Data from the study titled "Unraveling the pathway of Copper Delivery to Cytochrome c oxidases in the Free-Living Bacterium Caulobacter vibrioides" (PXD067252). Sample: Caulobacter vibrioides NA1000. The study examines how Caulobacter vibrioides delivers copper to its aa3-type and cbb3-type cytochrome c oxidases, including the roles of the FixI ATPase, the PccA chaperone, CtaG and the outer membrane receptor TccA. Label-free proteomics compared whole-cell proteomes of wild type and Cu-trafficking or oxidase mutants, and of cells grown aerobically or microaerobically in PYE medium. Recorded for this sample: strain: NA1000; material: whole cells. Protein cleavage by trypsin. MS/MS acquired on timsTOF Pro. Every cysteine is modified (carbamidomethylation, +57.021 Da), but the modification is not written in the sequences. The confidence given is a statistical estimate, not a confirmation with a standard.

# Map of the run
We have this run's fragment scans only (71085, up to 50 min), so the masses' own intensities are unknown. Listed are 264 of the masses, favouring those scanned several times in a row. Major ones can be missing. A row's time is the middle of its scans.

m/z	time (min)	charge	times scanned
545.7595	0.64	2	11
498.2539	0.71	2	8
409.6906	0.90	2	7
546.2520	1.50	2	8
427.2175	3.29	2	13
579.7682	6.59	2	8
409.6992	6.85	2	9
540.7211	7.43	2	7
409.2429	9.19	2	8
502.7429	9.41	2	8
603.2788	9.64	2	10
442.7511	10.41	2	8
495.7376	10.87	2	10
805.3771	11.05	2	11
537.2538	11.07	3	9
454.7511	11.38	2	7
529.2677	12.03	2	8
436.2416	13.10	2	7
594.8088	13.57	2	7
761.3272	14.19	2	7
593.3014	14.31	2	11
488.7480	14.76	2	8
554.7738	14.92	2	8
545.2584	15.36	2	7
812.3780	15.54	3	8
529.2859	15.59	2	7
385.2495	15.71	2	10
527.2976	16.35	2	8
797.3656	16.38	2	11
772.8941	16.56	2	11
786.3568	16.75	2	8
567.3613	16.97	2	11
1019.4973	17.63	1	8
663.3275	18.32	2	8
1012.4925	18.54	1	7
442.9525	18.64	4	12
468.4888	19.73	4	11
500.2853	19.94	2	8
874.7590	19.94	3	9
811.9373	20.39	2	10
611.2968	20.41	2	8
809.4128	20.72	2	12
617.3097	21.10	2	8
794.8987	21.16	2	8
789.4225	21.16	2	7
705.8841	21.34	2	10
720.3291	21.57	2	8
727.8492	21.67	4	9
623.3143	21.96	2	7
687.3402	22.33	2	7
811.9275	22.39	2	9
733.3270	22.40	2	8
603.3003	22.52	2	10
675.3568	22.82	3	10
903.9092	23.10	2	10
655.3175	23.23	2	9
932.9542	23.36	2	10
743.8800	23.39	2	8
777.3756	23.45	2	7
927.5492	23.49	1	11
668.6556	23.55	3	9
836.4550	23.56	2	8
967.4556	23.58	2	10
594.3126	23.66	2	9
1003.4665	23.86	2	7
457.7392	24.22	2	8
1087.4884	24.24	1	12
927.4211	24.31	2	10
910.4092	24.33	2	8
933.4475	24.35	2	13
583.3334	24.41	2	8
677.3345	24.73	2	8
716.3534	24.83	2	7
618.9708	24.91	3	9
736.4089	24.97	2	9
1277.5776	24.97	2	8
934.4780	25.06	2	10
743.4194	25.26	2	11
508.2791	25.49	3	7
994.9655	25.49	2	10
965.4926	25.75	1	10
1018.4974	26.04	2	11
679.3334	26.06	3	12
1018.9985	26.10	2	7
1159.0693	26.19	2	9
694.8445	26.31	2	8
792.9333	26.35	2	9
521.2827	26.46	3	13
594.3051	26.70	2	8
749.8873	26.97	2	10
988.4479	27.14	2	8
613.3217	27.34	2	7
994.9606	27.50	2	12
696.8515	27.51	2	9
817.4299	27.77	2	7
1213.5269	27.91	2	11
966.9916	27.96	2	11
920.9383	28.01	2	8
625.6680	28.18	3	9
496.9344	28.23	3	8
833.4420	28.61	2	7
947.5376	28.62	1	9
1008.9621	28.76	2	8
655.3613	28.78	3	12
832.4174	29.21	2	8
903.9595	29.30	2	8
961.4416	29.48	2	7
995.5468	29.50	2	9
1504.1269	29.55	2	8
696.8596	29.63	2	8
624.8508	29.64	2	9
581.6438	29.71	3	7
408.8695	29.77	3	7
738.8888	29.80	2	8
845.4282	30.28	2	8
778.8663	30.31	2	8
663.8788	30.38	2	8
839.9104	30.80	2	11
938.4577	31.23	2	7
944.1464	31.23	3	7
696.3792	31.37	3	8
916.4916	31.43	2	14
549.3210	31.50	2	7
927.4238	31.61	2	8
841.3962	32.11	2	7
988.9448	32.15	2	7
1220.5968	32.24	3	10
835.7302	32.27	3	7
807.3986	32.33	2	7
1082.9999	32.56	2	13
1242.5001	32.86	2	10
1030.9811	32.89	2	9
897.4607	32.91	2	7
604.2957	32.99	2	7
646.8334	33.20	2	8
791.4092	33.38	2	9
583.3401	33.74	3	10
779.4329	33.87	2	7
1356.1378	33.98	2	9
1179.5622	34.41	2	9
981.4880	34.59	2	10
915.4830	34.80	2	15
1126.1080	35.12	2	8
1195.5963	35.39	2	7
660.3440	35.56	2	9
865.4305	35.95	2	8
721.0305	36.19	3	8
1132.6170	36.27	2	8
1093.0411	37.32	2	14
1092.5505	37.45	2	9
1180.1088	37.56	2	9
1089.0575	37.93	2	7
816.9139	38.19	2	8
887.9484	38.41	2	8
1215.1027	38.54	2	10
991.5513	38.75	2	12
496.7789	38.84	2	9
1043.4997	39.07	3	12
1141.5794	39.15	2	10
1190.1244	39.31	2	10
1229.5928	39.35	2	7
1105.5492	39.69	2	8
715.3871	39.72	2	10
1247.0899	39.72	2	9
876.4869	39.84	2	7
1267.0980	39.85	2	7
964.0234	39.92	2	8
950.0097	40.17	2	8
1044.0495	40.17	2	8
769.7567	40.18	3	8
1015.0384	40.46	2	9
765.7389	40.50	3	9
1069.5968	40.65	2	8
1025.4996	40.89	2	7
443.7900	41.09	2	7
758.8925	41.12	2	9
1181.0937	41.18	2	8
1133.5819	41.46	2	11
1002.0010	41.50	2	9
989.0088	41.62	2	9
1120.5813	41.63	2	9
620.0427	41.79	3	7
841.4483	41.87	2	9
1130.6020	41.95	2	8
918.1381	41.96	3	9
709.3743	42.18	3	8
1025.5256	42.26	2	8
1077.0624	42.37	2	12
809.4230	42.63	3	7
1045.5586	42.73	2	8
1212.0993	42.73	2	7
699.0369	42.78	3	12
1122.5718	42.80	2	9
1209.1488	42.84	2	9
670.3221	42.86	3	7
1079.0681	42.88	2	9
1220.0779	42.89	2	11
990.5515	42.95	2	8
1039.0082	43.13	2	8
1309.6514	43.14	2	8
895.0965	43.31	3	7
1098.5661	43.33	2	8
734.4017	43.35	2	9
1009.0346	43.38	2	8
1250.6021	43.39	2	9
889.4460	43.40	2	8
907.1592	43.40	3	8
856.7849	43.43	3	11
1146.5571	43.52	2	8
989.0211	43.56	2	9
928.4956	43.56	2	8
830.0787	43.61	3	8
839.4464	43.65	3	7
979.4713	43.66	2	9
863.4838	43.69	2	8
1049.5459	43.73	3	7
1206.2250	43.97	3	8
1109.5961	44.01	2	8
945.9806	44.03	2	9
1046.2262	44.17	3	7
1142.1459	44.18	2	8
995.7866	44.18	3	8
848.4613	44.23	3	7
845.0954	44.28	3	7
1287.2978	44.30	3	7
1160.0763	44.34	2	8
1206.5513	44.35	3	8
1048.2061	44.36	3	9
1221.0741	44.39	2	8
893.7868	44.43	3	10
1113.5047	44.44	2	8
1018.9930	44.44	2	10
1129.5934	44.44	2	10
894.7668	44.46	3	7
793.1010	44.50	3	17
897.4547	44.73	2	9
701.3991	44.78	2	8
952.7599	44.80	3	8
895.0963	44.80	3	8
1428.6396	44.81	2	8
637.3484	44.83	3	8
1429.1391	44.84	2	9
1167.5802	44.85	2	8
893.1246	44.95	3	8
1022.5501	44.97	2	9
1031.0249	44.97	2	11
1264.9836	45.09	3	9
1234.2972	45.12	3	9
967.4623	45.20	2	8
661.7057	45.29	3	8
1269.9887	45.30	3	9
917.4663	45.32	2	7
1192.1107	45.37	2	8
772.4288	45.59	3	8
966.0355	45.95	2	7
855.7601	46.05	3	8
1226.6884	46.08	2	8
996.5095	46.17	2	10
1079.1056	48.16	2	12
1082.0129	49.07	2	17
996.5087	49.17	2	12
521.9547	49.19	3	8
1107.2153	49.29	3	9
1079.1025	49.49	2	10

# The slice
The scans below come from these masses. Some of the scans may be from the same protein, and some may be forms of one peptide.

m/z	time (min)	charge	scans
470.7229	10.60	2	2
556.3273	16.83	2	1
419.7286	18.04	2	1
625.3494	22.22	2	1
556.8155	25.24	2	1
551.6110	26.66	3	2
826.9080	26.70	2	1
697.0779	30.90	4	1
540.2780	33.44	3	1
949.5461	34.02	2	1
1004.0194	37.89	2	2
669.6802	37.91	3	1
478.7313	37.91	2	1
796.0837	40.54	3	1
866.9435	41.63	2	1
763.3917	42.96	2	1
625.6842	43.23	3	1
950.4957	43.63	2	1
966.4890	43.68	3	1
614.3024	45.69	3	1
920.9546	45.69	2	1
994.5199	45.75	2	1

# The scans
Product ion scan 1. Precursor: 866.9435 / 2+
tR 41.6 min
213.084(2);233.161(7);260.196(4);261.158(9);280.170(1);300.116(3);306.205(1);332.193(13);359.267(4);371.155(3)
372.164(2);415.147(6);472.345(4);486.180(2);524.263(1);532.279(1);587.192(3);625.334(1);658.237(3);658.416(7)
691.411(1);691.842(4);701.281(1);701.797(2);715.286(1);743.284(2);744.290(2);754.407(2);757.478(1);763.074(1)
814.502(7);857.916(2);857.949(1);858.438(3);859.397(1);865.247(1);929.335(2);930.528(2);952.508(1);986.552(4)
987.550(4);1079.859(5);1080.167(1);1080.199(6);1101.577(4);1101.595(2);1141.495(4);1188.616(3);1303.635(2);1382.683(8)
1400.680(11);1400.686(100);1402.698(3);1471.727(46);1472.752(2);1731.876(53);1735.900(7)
Fragment matches: nothing assigned
Leading candidate: not identified

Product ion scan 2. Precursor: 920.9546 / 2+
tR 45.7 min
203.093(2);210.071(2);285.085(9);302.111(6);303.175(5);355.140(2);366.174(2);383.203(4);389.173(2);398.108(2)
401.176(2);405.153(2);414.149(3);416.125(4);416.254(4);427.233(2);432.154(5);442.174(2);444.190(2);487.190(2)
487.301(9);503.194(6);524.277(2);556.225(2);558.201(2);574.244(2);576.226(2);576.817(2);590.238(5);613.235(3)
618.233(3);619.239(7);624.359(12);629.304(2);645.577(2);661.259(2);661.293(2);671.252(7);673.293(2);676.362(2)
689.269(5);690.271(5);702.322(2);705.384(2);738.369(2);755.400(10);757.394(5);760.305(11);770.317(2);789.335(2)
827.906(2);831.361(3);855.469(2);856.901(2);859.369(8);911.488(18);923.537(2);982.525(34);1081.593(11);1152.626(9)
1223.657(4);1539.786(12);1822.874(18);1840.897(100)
Fragment matches:
b_2: 302.11
y_3: 303.18
a_3: 405.15
y_4: 416.25
y_5: 487.30
y_12²⁺: 576.82
a_6: 590.24
b_6: 618.23
y_6: 624.36
b_7-H2O: 671.25
y_15²⁺: 676.36
b_7: 689.27
y_7-NH3: 738.37
y_7: 755.40
b_8: 760.31
y_18²⁺: 827.91
b_9: 859.37
y_9: 911.49
y_10: 982.53
y_11: 1081.59
y_12: 1152.63
y_13: 1223.66
y_17: 1539.79
parent: 1840.90
Leading candidate: WDMGGAAAVAGVMHALAGR
ID confidence: very high
Source protein: Probable cytosol aminopeptidase (pepA, Q9A7M9)

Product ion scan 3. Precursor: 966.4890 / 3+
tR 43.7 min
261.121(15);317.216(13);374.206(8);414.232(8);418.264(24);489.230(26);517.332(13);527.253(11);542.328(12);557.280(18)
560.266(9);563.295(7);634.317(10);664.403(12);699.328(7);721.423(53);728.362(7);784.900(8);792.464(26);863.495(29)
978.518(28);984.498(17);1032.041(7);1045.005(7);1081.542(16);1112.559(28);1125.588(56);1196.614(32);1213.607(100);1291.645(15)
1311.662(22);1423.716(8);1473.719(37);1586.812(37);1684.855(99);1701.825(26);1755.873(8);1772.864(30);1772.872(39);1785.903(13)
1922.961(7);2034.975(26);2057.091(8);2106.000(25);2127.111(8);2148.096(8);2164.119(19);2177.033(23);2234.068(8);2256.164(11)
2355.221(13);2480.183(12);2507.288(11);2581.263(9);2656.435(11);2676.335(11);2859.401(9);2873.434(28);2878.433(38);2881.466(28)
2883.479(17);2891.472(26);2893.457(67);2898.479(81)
Fragment matches:
int PY: 261.12
y_3: 317.22
int PYI: 374.21
b_5: 414.23
y_4: 418.26
int PYID: 489.23
y_5: 517.33
b_6: 542.33
int PYIDA: 560.27
y_11²⁺: 563.30
y_6: 664.40
y_7: 721.42
b_14-H2O²⁺: 728.36
b_15-H2O²⁺: 784.90
y_8: 792.46
y_9: 863.50
y_10: 978.52
b_10: 984.50
b_20-NH3²⁺: 1045.01
b_11: 1112.56
y_11: 1125.59
y_12: 1196.61
b_12: 1213.61
y_13: 1311.66
b_14: 1473.72
b_15: 1586.81
y_16: 1684.86
b_16: 1701.83
b_17: 1772.87
y_17: 1785.90
b_19: 2034.98
b_20: 2106.00
b_21: 2177.03
b_22: 2234.07
b_24: 2480.18
b_25: 2581.26
b_26-H2O: 2676.34
Leading candidate: ATLGAKPDTEQTPYIDAFDAAGFVTIGK
ID confidence: very high
Source protein: Amidase family protein (CCNA_01384, A0A0H3C7T1)

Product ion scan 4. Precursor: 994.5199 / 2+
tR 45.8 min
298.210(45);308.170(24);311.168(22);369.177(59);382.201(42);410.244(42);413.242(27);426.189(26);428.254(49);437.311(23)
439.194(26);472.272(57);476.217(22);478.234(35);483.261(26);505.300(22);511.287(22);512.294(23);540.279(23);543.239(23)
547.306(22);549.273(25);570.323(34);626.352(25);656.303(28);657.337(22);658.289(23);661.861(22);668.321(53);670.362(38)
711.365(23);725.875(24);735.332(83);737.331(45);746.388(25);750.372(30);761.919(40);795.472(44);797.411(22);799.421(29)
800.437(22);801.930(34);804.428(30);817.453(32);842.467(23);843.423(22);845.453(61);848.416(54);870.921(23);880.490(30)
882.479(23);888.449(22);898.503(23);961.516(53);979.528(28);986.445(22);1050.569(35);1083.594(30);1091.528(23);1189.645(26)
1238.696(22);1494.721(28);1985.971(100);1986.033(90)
Fragment matches:
b_4-H2O: 369.18
y_4: 478.23
y_5: 549.27
y_7: 735.33
b_8: 799.42
y_8: 848.42
b_9-H2O: 880.49
b_9: 898.50
y_9: 961.52
Leading candidate: GLESLGLEVEILGEAEMAK
ID confidence: high
Source protein: Probable cytosol aminopeptidase (pepA, Q9A7M9)

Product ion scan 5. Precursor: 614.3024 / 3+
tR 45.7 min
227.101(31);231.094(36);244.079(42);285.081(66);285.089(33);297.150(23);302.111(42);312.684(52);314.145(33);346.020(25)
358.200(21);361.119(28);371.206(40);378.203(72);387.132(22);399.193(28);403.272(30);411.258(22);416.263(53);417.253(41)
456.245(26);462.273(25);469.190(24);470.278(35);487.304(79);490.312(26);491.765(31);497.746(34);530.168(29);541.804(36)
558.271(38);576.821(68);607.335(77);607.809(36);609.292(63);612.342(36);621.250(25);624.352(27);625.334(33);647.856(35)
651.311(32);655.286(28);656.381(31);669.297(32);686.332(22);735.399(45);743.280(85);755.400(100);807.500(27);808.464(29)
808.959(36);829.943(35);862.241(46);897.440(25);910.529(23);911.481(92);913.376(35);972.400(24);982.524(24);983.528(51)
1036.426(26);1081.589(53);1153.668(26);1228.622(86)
Same neutral mass as scan 2, in a different charge state and at about the same time. The peaks in common include that scan's y_4, y_5, y_6, y_7, y_9, y_10, y_11 and y_12²⁺.
Fragment matches:
b_2: 302.11
y_6²⁺: 312.68
int DMGG: 361.12
y_7²⁺: 378.20
y_4: 416.26
y_9²⁺: 456.25
y_5-NH3: 470.28
y_5: 487.30
y_10²⁺: 491.77
y_12²⁺: 576.82
y_6-NH3: 607.34
y_13²⁺: 612.34
y_6: 624.35
y_14²⁺: 647.86
y_7: 755.40
y_9: 911.48
y_10: 982.52
y_11: 1081.59
Leading candidate: WDMGGAAAVAGVMHALAGR
ID confidence: very high
Source protein: Probable cytosol aminopeptidase (pepA, Q9A7M9)

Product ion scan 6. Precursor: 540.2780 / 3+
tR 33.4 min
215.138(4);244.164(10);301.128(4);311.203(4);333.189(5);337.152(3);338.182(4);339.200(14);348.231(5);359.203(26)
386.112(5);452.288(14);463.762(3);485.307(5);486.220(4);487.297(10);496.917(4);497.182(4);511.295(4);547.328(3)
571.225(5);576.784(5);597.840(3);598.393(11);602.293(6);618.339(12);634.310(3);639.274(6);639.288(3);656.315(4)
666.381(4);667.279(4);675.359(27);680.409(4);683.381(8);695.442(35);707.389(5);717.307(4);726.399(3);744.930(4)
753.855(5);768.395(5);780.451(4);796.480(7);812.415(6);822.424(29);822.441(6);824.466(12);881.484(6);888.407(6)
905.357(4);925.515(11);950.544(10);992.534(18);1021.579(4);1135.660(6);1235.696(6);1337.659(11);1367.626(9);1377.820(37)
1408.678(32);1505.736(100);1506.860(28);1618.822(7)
Fragment matches:
y_6²⁺: 338.18
y_3: 359.20
y_4: 487.30
int PAANCG: 571.23
y_10²⁺: 576.78
y_5: 618.34
b_7-NH3: 667.28
y_6: 675.36
y_7: 822.42
y_9: 992.53
y_12: 1337.66
y_13: 1408.68
y_14: 1505.74
parent: 1618.82
Leading candidate: IPAANCGLFGMKPSR
ID confidence: very high
Source protein: Amidase family protein (CCNA_01384, A0A0H3C7T1)
Probable second peptide in the scan: IEGARPTVTPLGAIPK [z=3] - y_2 244.16, y_5 485.31, y_6 598.39, y_7 695.44, b_8 824.47, y_14 1377.82, y_15 1506.86

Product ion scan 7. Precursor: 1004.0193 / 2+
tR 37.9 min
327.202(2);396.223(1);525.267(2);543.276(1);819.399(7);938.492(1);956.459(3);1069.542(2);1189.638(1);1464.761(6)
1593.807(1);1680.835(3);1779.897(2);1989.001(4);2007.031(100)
Fragment matches:
b_3: 327.20
b_4-H2O: 396.22
b_5-H2O: 525.27
b_5: 543.28
y_7: 819.40
b_9: 938.49
y_8: 956.46
y_9: 1069.54
y_13: 1464.76
y_14: 1593.81
y_15: 1680.84
y_16: 1779.90
parent: 2007.03
Leading candidate: NLVSEPANILHPEEFAAR
ID confidence: high
Source protein: Probable cytosol aminopeptidase (pepA, Q9A7M9)

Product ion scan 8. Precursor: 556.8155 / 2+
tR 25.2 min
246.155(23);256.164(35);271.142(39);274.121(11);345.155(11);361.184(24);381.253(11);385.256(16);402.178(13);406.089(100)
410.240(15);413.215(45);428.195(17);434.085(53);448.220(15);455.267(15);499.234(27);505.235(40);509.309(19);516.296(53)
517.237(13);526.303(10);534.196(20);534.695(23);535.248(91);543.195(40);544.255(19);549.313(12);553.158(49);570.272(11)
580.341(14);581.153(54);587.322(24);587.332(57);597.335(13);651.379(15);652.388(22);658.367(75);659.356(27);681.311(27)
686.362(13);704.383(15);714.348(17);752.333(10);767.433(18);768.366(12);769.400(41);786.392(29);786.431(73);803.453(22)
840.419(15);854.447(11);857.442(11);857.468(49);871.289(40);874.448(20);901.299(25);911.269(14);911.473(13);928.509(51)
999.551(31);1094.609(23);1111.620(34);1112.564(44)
Fragment matches: nothing assigned
Leading candidate: no peptide assigned

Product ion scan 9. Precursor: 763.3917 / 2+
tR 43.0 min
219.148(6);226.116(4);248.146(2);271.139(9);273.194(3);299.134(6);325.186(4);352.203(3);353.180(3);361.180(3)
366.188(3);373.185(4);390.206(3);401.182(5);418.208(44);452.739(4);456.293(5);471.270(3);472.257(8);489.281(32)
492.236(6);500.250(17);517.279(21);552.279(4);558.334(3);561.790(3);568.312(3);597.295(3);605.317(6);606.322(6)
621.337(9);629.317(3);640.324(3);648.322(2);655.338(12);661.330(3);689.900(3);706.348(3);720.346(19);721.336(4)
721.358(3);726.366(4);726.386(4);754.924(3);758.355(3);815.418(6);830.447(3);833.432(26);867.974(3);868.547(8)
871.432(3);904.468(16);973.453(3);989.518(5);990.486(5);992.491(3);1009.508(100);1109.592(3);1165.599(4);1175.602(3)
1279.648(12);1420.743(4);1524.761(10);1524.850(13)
Fragment matches:
a_2: 219.15
int VNG: 271.14
b_3: 361.18
b_4-NH3: 401.18
b_4: 418.21
a_5: 489.28
int PWAH: 492.24
b_5-NH3: 500.25
b_5: 517.28
b_6-NH3: 597.30
int PWAHL: 605.32
y_12²⁺: 640.32
y_6: 655.34
int PWAHLD: 720.35
y_7: 726.39
b_8: 871.43
b_9-H2O: 990.49
y_9: 1009.51
y_11: 1165.60
y_12: 1279.65
b_13: 1420.74
Leading candidate: FVNGVPWAHLDIAS
ID confidence: very high
Source protein: Probable cytosol aminopeptidase (pepA, Q9A7M9)

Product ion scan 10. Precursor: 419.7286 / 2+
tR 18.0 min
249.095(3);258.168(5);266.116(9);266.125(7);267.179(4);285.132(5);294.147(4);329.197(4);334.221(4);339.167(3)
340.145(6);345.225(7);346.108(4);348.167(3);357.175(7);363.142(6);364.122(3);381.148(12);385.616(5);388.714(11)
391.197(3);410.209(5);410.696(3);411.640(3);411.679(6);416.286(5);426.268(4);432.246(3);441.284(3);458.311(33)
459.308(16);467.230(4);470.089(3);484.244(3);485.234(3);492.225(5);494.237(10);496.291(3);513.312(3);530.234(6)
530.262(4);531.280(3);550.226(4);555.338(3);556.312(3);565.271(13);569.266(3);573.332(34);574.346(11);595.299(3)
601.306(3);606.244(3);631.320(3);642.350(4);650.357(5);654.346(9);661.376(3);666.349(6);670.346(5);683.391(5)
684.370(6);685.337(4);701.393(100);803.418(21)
Fragment matches: nothing assigned
Leading candidate: not identified

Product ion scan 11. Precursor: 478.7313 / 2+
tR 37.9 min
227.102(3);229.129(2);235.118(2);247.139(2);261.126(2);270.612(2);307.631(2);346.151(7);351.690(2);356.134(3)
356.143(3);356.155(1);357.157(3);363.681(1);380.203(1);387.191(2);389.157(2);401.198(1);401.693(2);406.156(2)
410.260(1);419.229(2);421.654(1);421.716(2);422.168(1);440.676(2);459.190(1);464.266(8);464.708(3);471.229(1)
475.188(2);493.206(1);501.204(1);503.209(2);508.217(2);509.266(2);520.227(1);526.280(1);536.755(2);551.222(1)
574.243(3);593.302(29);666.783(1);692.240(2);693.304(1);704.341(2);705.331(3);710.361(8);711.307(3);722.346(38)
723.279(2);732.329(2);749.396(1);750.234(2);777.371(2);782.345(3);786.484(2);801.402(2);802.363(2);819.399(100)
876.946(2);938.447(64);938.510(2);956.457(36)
Fragment matches:
int PE: 227.10
y_2-NH3: 229.13
b_2: 235.12
b_3-H2O: 346.15
int PEE: 356.14
b_6²⁺: 356.16
y_7-H2O²⁺: 401.20
y_7-NH3²⁺: 401.69
y_4: 464.27
b_4-H2O: 475.19
b_4: 493.21
int PEEF: 503.21
y_5: 593.30
b_6-H2O: 693.30
y_6-H2O: 704.34
b_6: 711.31
y_6: 722.35
b_7: 782.35
y_7-NH3: 802.36
y_7: 819.40
parent: 956.46
Leading candidate: HPEEFAAR
ID confidence: very high
Source protein: Probable cytosol aminopeptidase (pepA, Q9A7M9)

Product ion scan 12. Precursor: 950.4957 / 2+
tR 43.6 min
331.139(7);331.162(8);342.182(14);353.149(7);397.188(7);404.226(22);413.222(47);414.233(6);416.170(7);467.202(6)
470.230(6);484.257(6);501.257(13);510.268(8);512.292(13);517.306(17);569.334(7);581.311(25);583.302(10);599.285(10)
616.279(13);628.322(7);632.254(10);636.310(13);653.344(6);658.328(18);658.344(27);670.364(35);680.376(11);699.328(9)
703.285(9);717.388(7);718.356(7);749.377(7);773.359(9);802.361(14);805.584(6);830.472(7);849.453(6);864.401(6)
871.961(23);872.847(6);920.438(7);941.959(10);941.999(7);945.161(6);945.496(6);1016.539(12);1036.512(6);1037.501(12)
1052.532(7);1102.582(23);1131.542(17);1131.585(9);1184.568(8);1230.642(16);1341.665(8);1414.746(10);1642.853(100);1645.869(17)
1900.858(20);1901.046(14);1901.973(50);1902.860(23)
Fragment matches:
y_4: 404.23
int PMLA: 413.22
int PMLAV: 512.29
y_5: 517.31
b_6-H2O: 581.31
b_7: 670.36
y_8: 830.47
parent-NH3²⁺: 942.00
y_9: 945.50
y_10: 1016.54
y_11: 1131.59
y_12: 1230.64
y_14: 1414.75
y_16: 1642.85
Leading candidate: ASVPMLAVDADDVVIGATR
ID confidence: very high
Source protein: AcoR-family transcriptional regulator (CCNA_03694, A0A0H3CC89)

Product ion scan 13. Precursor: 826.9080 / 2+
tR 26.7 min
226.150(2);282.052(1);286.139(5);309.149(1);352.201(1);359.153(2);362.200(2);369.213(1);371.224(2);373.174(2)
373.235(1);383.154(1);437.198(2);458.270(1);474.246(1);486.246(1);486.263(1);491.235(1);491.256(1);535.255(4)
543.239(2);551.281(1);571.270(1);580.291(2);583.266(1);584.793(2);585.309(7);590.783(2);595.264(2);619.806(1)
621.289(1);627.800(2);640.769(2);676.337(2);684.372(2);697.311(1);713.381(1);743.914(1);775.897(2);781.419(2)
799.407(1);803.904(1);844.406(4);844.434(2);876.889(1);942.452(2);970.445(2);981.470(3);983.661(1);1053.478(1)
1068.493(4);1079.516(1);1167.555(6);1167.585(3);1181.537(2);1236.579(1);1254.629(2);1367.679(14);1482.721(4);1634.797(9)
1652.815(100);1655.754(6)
Fragment matches:
b_3: 286.14
b_5: 486.26
y_8²⁺: 491.24
y_5: 585.31
y_11²⁺: 627.80
y_6: 684.37
y_7: 844.41
y_8: 981.47
b_10: 1068.49
y_10: 1167.56
y_11-H2O: 1236.58
y_12: 1367.68
y_13: 1482.72
parent: 1652.82
Leading candidate: GIDLSVSHCVSHSVR
ID confidence: very high
Source protein: Amidase family protein (CCNA_01384, A0A0H3C7T1)

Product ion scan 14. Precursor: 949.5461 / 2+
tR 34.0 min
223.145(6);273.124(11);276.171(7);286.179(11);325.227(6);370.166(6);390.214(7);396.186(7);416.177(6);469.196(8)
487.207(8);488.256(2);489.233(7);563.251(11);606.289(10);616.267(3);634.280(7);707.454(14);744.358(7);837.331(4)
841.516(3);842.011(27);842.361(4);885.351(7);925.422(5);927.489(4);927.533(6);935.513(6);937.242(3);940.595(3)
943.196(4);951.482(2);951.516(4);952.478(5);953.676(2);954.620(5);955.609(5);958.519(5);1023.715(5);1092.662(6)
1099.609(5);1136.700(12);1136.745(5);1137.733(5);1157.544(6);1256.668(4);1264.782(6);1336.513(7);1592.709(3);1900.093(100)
Fragment matches:
b_5: 416.18
b_6-H2O: 469.20
b_6: 487.21
a_7: 606.29
b_7-H2O: 616.27
b_7: 634.28
b_8-H2O: 744.36
y_17²⁺: 841.52
y_9: 940.60
y_11: 1136.70
Leading candidate: TDAGAAFKPVGVVTAPLKR
ID confidence: high
Source protein: Amidase family protein (CCNA_01384, A0A0H3C7T1)

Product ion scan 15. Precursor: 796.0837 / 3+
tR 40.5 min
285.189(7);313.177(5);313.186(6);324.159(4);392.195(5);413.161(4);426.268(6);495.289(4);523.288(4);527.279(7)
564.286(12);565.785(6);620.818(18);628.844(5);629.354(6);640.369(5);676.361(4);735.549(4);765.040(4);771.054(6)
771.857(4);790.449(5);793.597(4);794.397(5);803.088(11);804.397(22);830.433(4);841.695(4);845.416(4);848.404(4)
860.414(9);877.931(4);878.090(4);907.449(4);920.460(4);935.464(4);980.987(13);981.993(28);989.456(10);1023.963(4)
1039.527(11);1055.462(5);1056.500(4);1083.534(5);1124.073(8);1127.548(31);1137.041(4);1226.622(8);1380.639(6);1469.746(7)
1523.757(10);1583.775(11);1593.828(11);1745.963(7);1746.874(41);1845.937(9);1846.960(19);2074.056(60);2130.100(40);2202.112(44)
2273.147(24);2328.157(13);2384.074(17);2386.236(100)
Fragment matches:
a_4: 285.19
b_4: 313.19
b_5: 426.27
b_6-H2O: 523.29
b_11²⁺: 565.79
y_12²⁺: 628.84
b_7: 640.37
y_15²⁺: 830.43
b_18²⁺: 907.45
y_18²⁺: 980.99
y_16: 1746.87
y_17: 1845.94
y_19: 2074.06
y_21: 2202.11
y_22: 2273.15
parent: 2386.24
Leading candidate: IAGALDVSSCRPGLDSLTGLVER
ID confidence: high
Source protein: AcoR-family transcriptional regulator (CCNA_03694, A0A0H3CC89)

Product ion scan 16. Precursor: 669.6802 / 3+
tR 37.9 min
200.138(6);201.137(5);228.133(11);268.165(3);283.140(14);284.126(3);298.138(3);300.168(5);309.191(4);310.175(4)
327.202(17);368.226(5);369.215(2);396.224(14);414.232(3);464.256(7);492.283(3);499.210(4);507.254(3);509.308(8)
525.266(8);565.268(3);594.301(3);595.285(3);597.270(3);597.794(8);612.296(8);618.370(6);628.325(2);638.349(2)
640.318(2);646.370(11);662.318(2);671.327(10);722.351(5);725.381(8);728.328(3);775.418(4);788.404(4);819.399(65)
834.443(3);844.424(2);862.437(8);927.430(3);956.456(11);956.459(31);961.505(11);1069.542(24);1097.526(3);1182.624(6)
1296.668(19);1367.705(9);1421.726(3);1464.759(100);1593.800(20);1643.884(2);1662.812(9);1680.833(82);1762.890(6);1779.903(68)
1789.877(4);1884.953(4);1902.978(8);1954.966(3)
Same neutral mass as scan 7, at another charge and at about the same time. The peaks in common include scan 7's b_3, y_7, y_8, y_9, y_13, y_14, y_15 and y_16.
Fragment matches:
a_2: 200.14
b_2: 228.13
int PAN: 283.14
int EPA: 298.14
y_3-NH3: 300.17
b_3-H2O: 309.19
b_3-NH3: 310.18
b_3: 327.20
b_4-H2O: 396.22
b_4: 414.23
y_4: 464.26
int PANIL: 509.31
b_5-H2O: 525.27
int PANILH: 646.37
y_6: 722.35
y_14-H2O²⁺: 788.40
y_7: 819.40
y_8: 956.46
y_9: 1069.54
y_10: 1182.62
y_11: 1296.67
y_12: 1367.71
y_13: 1464.76
y_14: 1593.80
y_15-H2O: 1662.81
y_15: 1680.83
y_16: 1779.90
Leading candidate: NLVSEPANILHPEEFAAR
ID confidence: very high
Source protein: Probable cytosol aminopeptidase (pepA, Q9A7M9)

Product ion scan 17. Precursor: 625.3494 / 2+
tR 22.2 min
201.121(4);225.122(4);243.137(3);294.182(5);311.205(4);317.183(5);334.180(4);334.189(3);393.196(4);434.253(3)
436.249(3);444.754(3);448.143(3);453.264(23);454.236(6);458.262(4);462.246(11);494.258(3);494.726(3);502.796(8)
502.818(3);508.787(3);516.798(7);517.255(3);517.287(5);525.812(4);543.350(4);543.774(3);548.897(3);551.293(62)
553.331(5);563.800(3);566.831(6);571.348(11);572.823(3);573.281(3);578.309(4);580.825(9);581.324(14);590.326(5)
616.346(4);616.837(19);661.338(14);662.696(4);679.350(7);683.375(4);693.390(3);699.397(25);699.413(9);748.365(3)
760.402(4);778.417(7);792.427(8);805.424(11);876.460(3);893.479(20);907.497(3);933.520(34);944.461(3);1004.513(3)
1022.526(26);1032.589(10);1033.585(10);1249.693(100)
Fragment matches:
y_3: 317.18
int PHV: 334.19
y_4: 454.24
b_4: 458.26
int QPHV: 462.25
b_9²⁺: 516.80
a_5: 543.35
y_5: 551.29
b_5-H2O: 553.33
b_5: 571.35
b_10²⁺: 580.83
parent-H2O²⁺: 616.35
parent-NH3²⁺: 616.84
y_6: 679.35
b_6: 699.40
y_7: 792.43
y_8-NH3: 876.46
y_8: 893.48
b_8: 933.52
y_9-H2O: 1004.51
y_9: 1022.53
b_9: 1032.59
b_9 isotope: 1033.59
parent: 1249.69
Leading candidate: KVETLQPHVQA
ID confidence: very high
Source protein: Amidase family protein (CCNA_01384, A0A0H3C7T1)

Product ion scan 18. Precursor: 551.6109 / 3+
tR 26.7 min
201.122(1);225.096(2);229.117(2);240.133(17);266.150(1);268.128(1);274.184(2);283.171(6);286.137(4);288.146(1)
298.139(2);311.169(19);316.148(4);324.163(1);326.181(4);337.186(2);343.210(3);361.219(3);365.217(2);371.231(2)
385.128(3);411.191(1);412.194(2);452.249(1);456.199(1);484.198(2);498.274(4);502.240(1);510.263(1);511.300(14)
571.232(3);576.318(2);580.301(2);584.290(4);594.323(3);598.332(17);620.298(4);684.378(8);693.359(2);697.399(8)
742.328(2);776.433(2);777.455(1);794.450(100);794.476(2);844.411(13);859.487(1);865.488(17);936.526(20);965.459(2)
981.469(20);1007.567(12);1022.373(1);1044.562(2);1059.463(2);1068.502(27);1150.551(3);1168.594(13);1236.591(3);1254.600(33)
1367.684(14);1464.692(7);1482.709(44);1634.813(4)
The same neutral mass as scan 13, at another charge and at about the same time. Recurring here: that scan's b_3, b_10, y_6, y_7, y_8, y_12 and y_13.
Fragment matches:
b_3-H2O: 268.13
y_2: 274.18
b_3: 286.14
int DLS-H2O: 298.14
int DLS: 316.15
y_3-H2O: 343.21
y_3: 361.22
int SHC: 385.13
int VSHC: 484.20
y_4: 498.27
y_10²⁺: 584.29
y_6: 684.38
y_7: 844.41
y_8: 981.47
b_10: 1068.50
y_10-NH3: 1150.55
y_11-H2O: 1236.59
y_11: 1254.60
y_12: 1367.68
y_13-H2O: 1464.69
y_13: 1482.71
Leading candidate: GIDLSVSHCVSHSVR
ID confidence: very high
Source protein: Amidase family protein (CCNA_01384, A0A0H3C7T1)

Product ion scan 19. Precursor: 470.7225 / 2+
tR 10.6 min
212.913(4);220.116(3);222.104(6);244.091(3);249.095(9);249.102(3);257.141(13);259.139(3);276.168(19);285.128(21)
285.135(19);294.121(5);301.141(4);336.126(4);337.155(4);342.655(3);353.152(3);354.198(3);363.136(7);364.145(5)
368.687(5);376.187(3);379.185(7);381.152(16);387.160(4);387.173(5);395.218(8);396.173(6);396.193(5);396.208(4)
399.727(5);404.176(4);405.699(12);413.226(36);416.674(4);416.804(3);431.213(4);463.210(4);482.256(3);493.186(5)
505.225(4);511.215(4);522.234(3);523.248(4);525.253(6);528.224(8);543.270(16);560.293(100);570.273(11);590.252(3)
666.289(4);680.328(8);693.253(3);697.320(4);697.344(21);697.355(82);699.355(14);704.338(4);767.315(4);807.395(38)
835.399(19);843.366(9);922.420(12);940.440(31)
Fragment matches:
b_2: 244.09
int HF-CO: 257.14
y_2-NH3: 259.14
y_2: 276.17
int HF: 285.14
a_3: 353.15
b_3-H2O: 363.14
b_3: 381.15
y_3-H2O: 395.22
y_3-NH3: 396.19
y_3: 413.23
b_4: 528.22
y_4-NH3: 543.27
y_4: 560.29
y_5-NH3: 680.33
y_5: 697.36
y_6-H2O: 807.40
parent: 940.44
Leading candidate: DQHFHTR
ID confidence: very high
Source protein: AcoR-family transcriptional regulator (CCNA_03694, A0A0H3CC89)

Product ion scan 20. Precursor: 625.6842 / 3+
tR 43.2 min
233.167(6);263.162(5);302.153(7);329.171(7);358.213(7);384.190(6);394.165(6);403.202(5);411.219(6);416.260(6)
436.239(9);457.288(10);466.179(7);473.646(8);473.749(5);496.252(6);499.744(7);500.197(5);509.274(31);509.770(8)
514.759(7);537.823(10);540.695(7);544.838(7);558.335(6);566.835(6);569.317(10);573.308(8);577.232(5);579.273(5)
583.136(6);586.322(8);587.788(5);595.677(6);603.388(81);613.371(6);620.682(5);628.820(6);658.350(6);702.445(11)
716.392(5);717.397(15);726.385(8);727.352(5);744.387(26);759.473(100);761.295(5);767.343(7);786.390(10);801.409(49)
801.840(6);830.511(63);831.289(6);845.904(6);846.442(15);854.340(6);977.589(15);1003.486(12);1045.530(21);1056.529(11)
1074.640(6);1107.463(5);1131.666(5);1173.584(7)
Fragment matches:
int PFL: 358.21
b_4-H2O: 384.19
b_10-NH3²⁺: 514.76
y_10²⁺: 537.82
y_5: 603.39
y_6: 702.45
a_7: 716.39
b_7-H2O: 726.39
b_7-NH3: 727.35
b_7: 744.39
y_7: 759.47
b_8: 801.41
y_8: 830.51
y_9: 977.59
b_10: 1045.53
y_10: 1074.64
y_11: 1131.67
b_12: 1173.58
Leading candidate: AKSDQLTGPFAGVPFLVK
ID confidence: high
Source protein: Amidase family protein (CCNA_01384, A0A0H3C7T1)

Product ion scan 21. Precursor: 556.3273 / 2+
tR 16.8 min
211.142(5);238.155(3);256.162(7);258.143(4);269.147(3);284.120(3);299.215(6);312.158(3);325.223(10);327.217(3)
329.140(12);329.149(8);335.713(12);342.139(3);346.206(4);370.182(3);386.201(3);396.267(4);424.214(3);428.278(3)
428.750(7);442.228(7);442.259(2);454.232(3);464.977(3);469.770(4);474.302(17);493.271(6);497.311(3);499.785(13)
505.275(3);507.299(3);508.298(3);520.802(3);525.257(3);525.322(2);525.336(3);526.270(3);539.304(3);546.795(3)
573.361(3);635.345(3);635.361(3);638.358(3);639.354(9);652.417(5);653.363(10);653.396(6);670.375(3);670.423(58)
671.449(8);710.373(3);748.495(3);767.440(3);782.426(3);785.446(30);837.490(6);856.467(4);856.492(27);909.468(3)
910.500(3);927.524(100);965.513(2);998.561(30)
Fragment matches:
b_3-H2O: 238.16
b_3: 256.16
y_2-NH3: 258.14
int PVK: 325.22
y_6²⁺: 335.71
y_3: 346.21
b_5-H2O: 424.21
y_8²⁺: 428.75
b_5: 442.23
y_4: 474.30
y_10²⁺: 499.79
y_5: 573.36
b_7: 638.36
y_6-NH3: 653.40
y_6: 670.42
y_7-H2O: 767.44
y_7: 785.45
b_9: 837.49
y_8: 856.49
y_9-NH3: 910.50
y_9: 927.52
y_10: 998.56
Leading candidate: IAAADPVKAQK
ID confidence: very high
Source protein: Probable cytosol aminopeptidase (pepA, Q9A7M9)

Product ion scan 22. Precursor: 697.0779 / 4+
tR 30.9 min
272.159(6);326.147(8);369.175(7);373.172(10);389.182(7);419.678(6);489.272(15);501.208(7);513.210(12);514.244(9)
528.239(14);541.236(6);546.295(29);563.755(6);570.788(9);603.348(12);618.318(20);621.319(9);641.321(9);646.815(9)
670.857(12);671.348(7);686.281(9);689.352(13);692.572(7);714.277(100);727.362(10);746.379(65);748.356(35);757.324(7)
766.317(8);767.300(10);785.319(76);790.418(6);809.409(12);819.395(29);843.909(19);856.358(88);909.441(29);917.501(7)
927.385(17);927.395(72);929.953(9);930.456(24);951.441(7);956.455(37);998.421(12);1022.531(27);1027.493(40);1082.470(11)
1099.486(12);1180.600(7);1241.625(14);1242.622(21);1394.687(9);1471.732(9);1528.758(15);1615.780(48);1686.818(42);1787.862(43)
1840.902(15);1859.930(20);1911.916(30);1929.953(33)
Fragment matches:
int GMVT: 389.18
b_11-H2O²⁺: 419.68
y_5: 489.27
b_6: 513.21
y_11²⁺: 514.24
b_14-H2O²⁺: 541.24
y_6: 546.30
y_12²⁺: 570.79
y_13²⁺: 621.32
y_14²⁺: 670.86
a_9: 686.28
parent-H2O⁴⁺: 692.57
b_9: 714.28
y_15-H2O²⁺: 727.36
y_8: 748.36
a_10: 757.32
b_10-H2O: 767.30
b_10: 785.32
y_9: 819.40
y_18²⁺: 843.91
b_11: 856.36
b_12: 927.40
y_20²⁺: 929.95
y_10: 956.46
b_13: 998.42
y_11: 1027.49
b_14: 1099.49
y_13: 1241.63
y_13 isotope: 1242.62
y_15: 1471.73
y_16: 1528.76
y_17: 1615.78
y_18: 1686.82
y_19: 1787.86
y_20-H2O: 1840.90
y_21-H2O: 1911.92
y_21: 1929.95
Leading candidate: HSSGGSSGGAAAATASGMVTIAHASDGGGSIR
ID confidence: very high
Source protein: Amidase family protein (CCNA_01384, A0A0H3C7T1)
Probable second peptide in the scan: VDGTLYGAELGGSR [z=2] - b_4 373.17, y_6 618.32, y_8 746.38, y_9 909.44, y_10 1022.53, y_12 1180.60

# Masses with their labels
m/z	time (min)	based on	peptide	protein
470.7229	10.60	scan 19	DQHFHTR	AcoR-family transcriptional regulator (A0A0H3CC89)
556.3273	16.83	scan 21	IAAADPVKAQK	pepA
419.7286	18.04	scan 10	unknown	-
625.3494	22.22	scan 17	KVETLQPHVQA	Amidase family protein (A0A0H3C7T1)
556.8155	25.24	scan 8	unknown	-
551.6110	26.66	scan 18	GIDLSVSHCVSHSVR	Amidase family protein (A0A0H3C7T1)
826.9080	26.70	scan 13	GIDLSVSHCVSHSVR	Amidase family protein (A0A0H3C7T1)
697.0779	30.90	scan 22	HSSGGSSGGAAAATASGMVTIAHASDGGGSIR	Amidase family protein (A0A0H3C7T1)
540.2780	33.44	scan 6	IPAANCGLFGMKPSR	Amidase family protein (A0A0H3C7T1)
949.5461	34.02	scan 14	TDAGAAFKPVGVVTAPLKR	Amidase family protein (A0A0H3C7T1)
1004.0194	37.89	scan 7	NLVSEPANILHPEEFAAR	pepA
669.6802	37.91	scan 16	NLVSEPANILHPEEFAAR	pepA
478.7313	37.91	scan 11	HPEEFAAR	pepA
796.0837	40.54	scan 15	IAGALDVSSCRPGLDSLTGLVER	AcoR-family transcriptional regulator (A0A0H3CC89)
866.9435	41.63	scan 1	unknown	-
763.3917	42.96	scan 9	FVNGVPWAHLDIAS	pepA
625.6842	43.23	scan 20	AKSDQLTGPFAGVPFLVK	Amidase family protein (A0A0H3C7T1)
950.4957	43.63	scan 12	ASVPMLAVDADDVVIGATR	AcoR-family transcriptional regulator (A0A0H3CC89)
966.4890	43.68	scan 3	ATLGAKPDTEQTPYIDAFDAAGFVTIGK	Amidase family protein (A0A0H3C7T1)
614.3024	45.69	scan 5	WDMGGAAAVAGVMHALAGR	pepA
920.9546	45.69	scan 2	WDMGGAAAVAGVMHALAGR	pepA
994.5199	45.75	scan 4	GLESLGLEVEILGEAEMAK	pepA

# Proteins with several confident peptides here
- Scans 2, 4, 5, 7, 9, 11, 16 and 21: 6 peptides of Probable cytosol aminopeptidase (pepA, Q9A7M9). These scans cover residues 153-163, 180-197, 200-218, 280-298 and 446-459 of its 493 residues.
- Scans 3, 6, 13, 14, 17, 18, 20 and 22: 7 peptides of Amidase family protein (CCNA_01384, A0A0H3C7T1). These scans cover residues 62-72, 85-102, 118-145, 173-219, 231-245 and 257-275 of its 495 residues.
- Scans 12, 15 and 19: 3 peptides of AcoR-family transcriptional regulator (CCNA_03694, A0A0H3CC89). These scans cover residues 141-147, 165-187 and 221-239 of its 314 residues.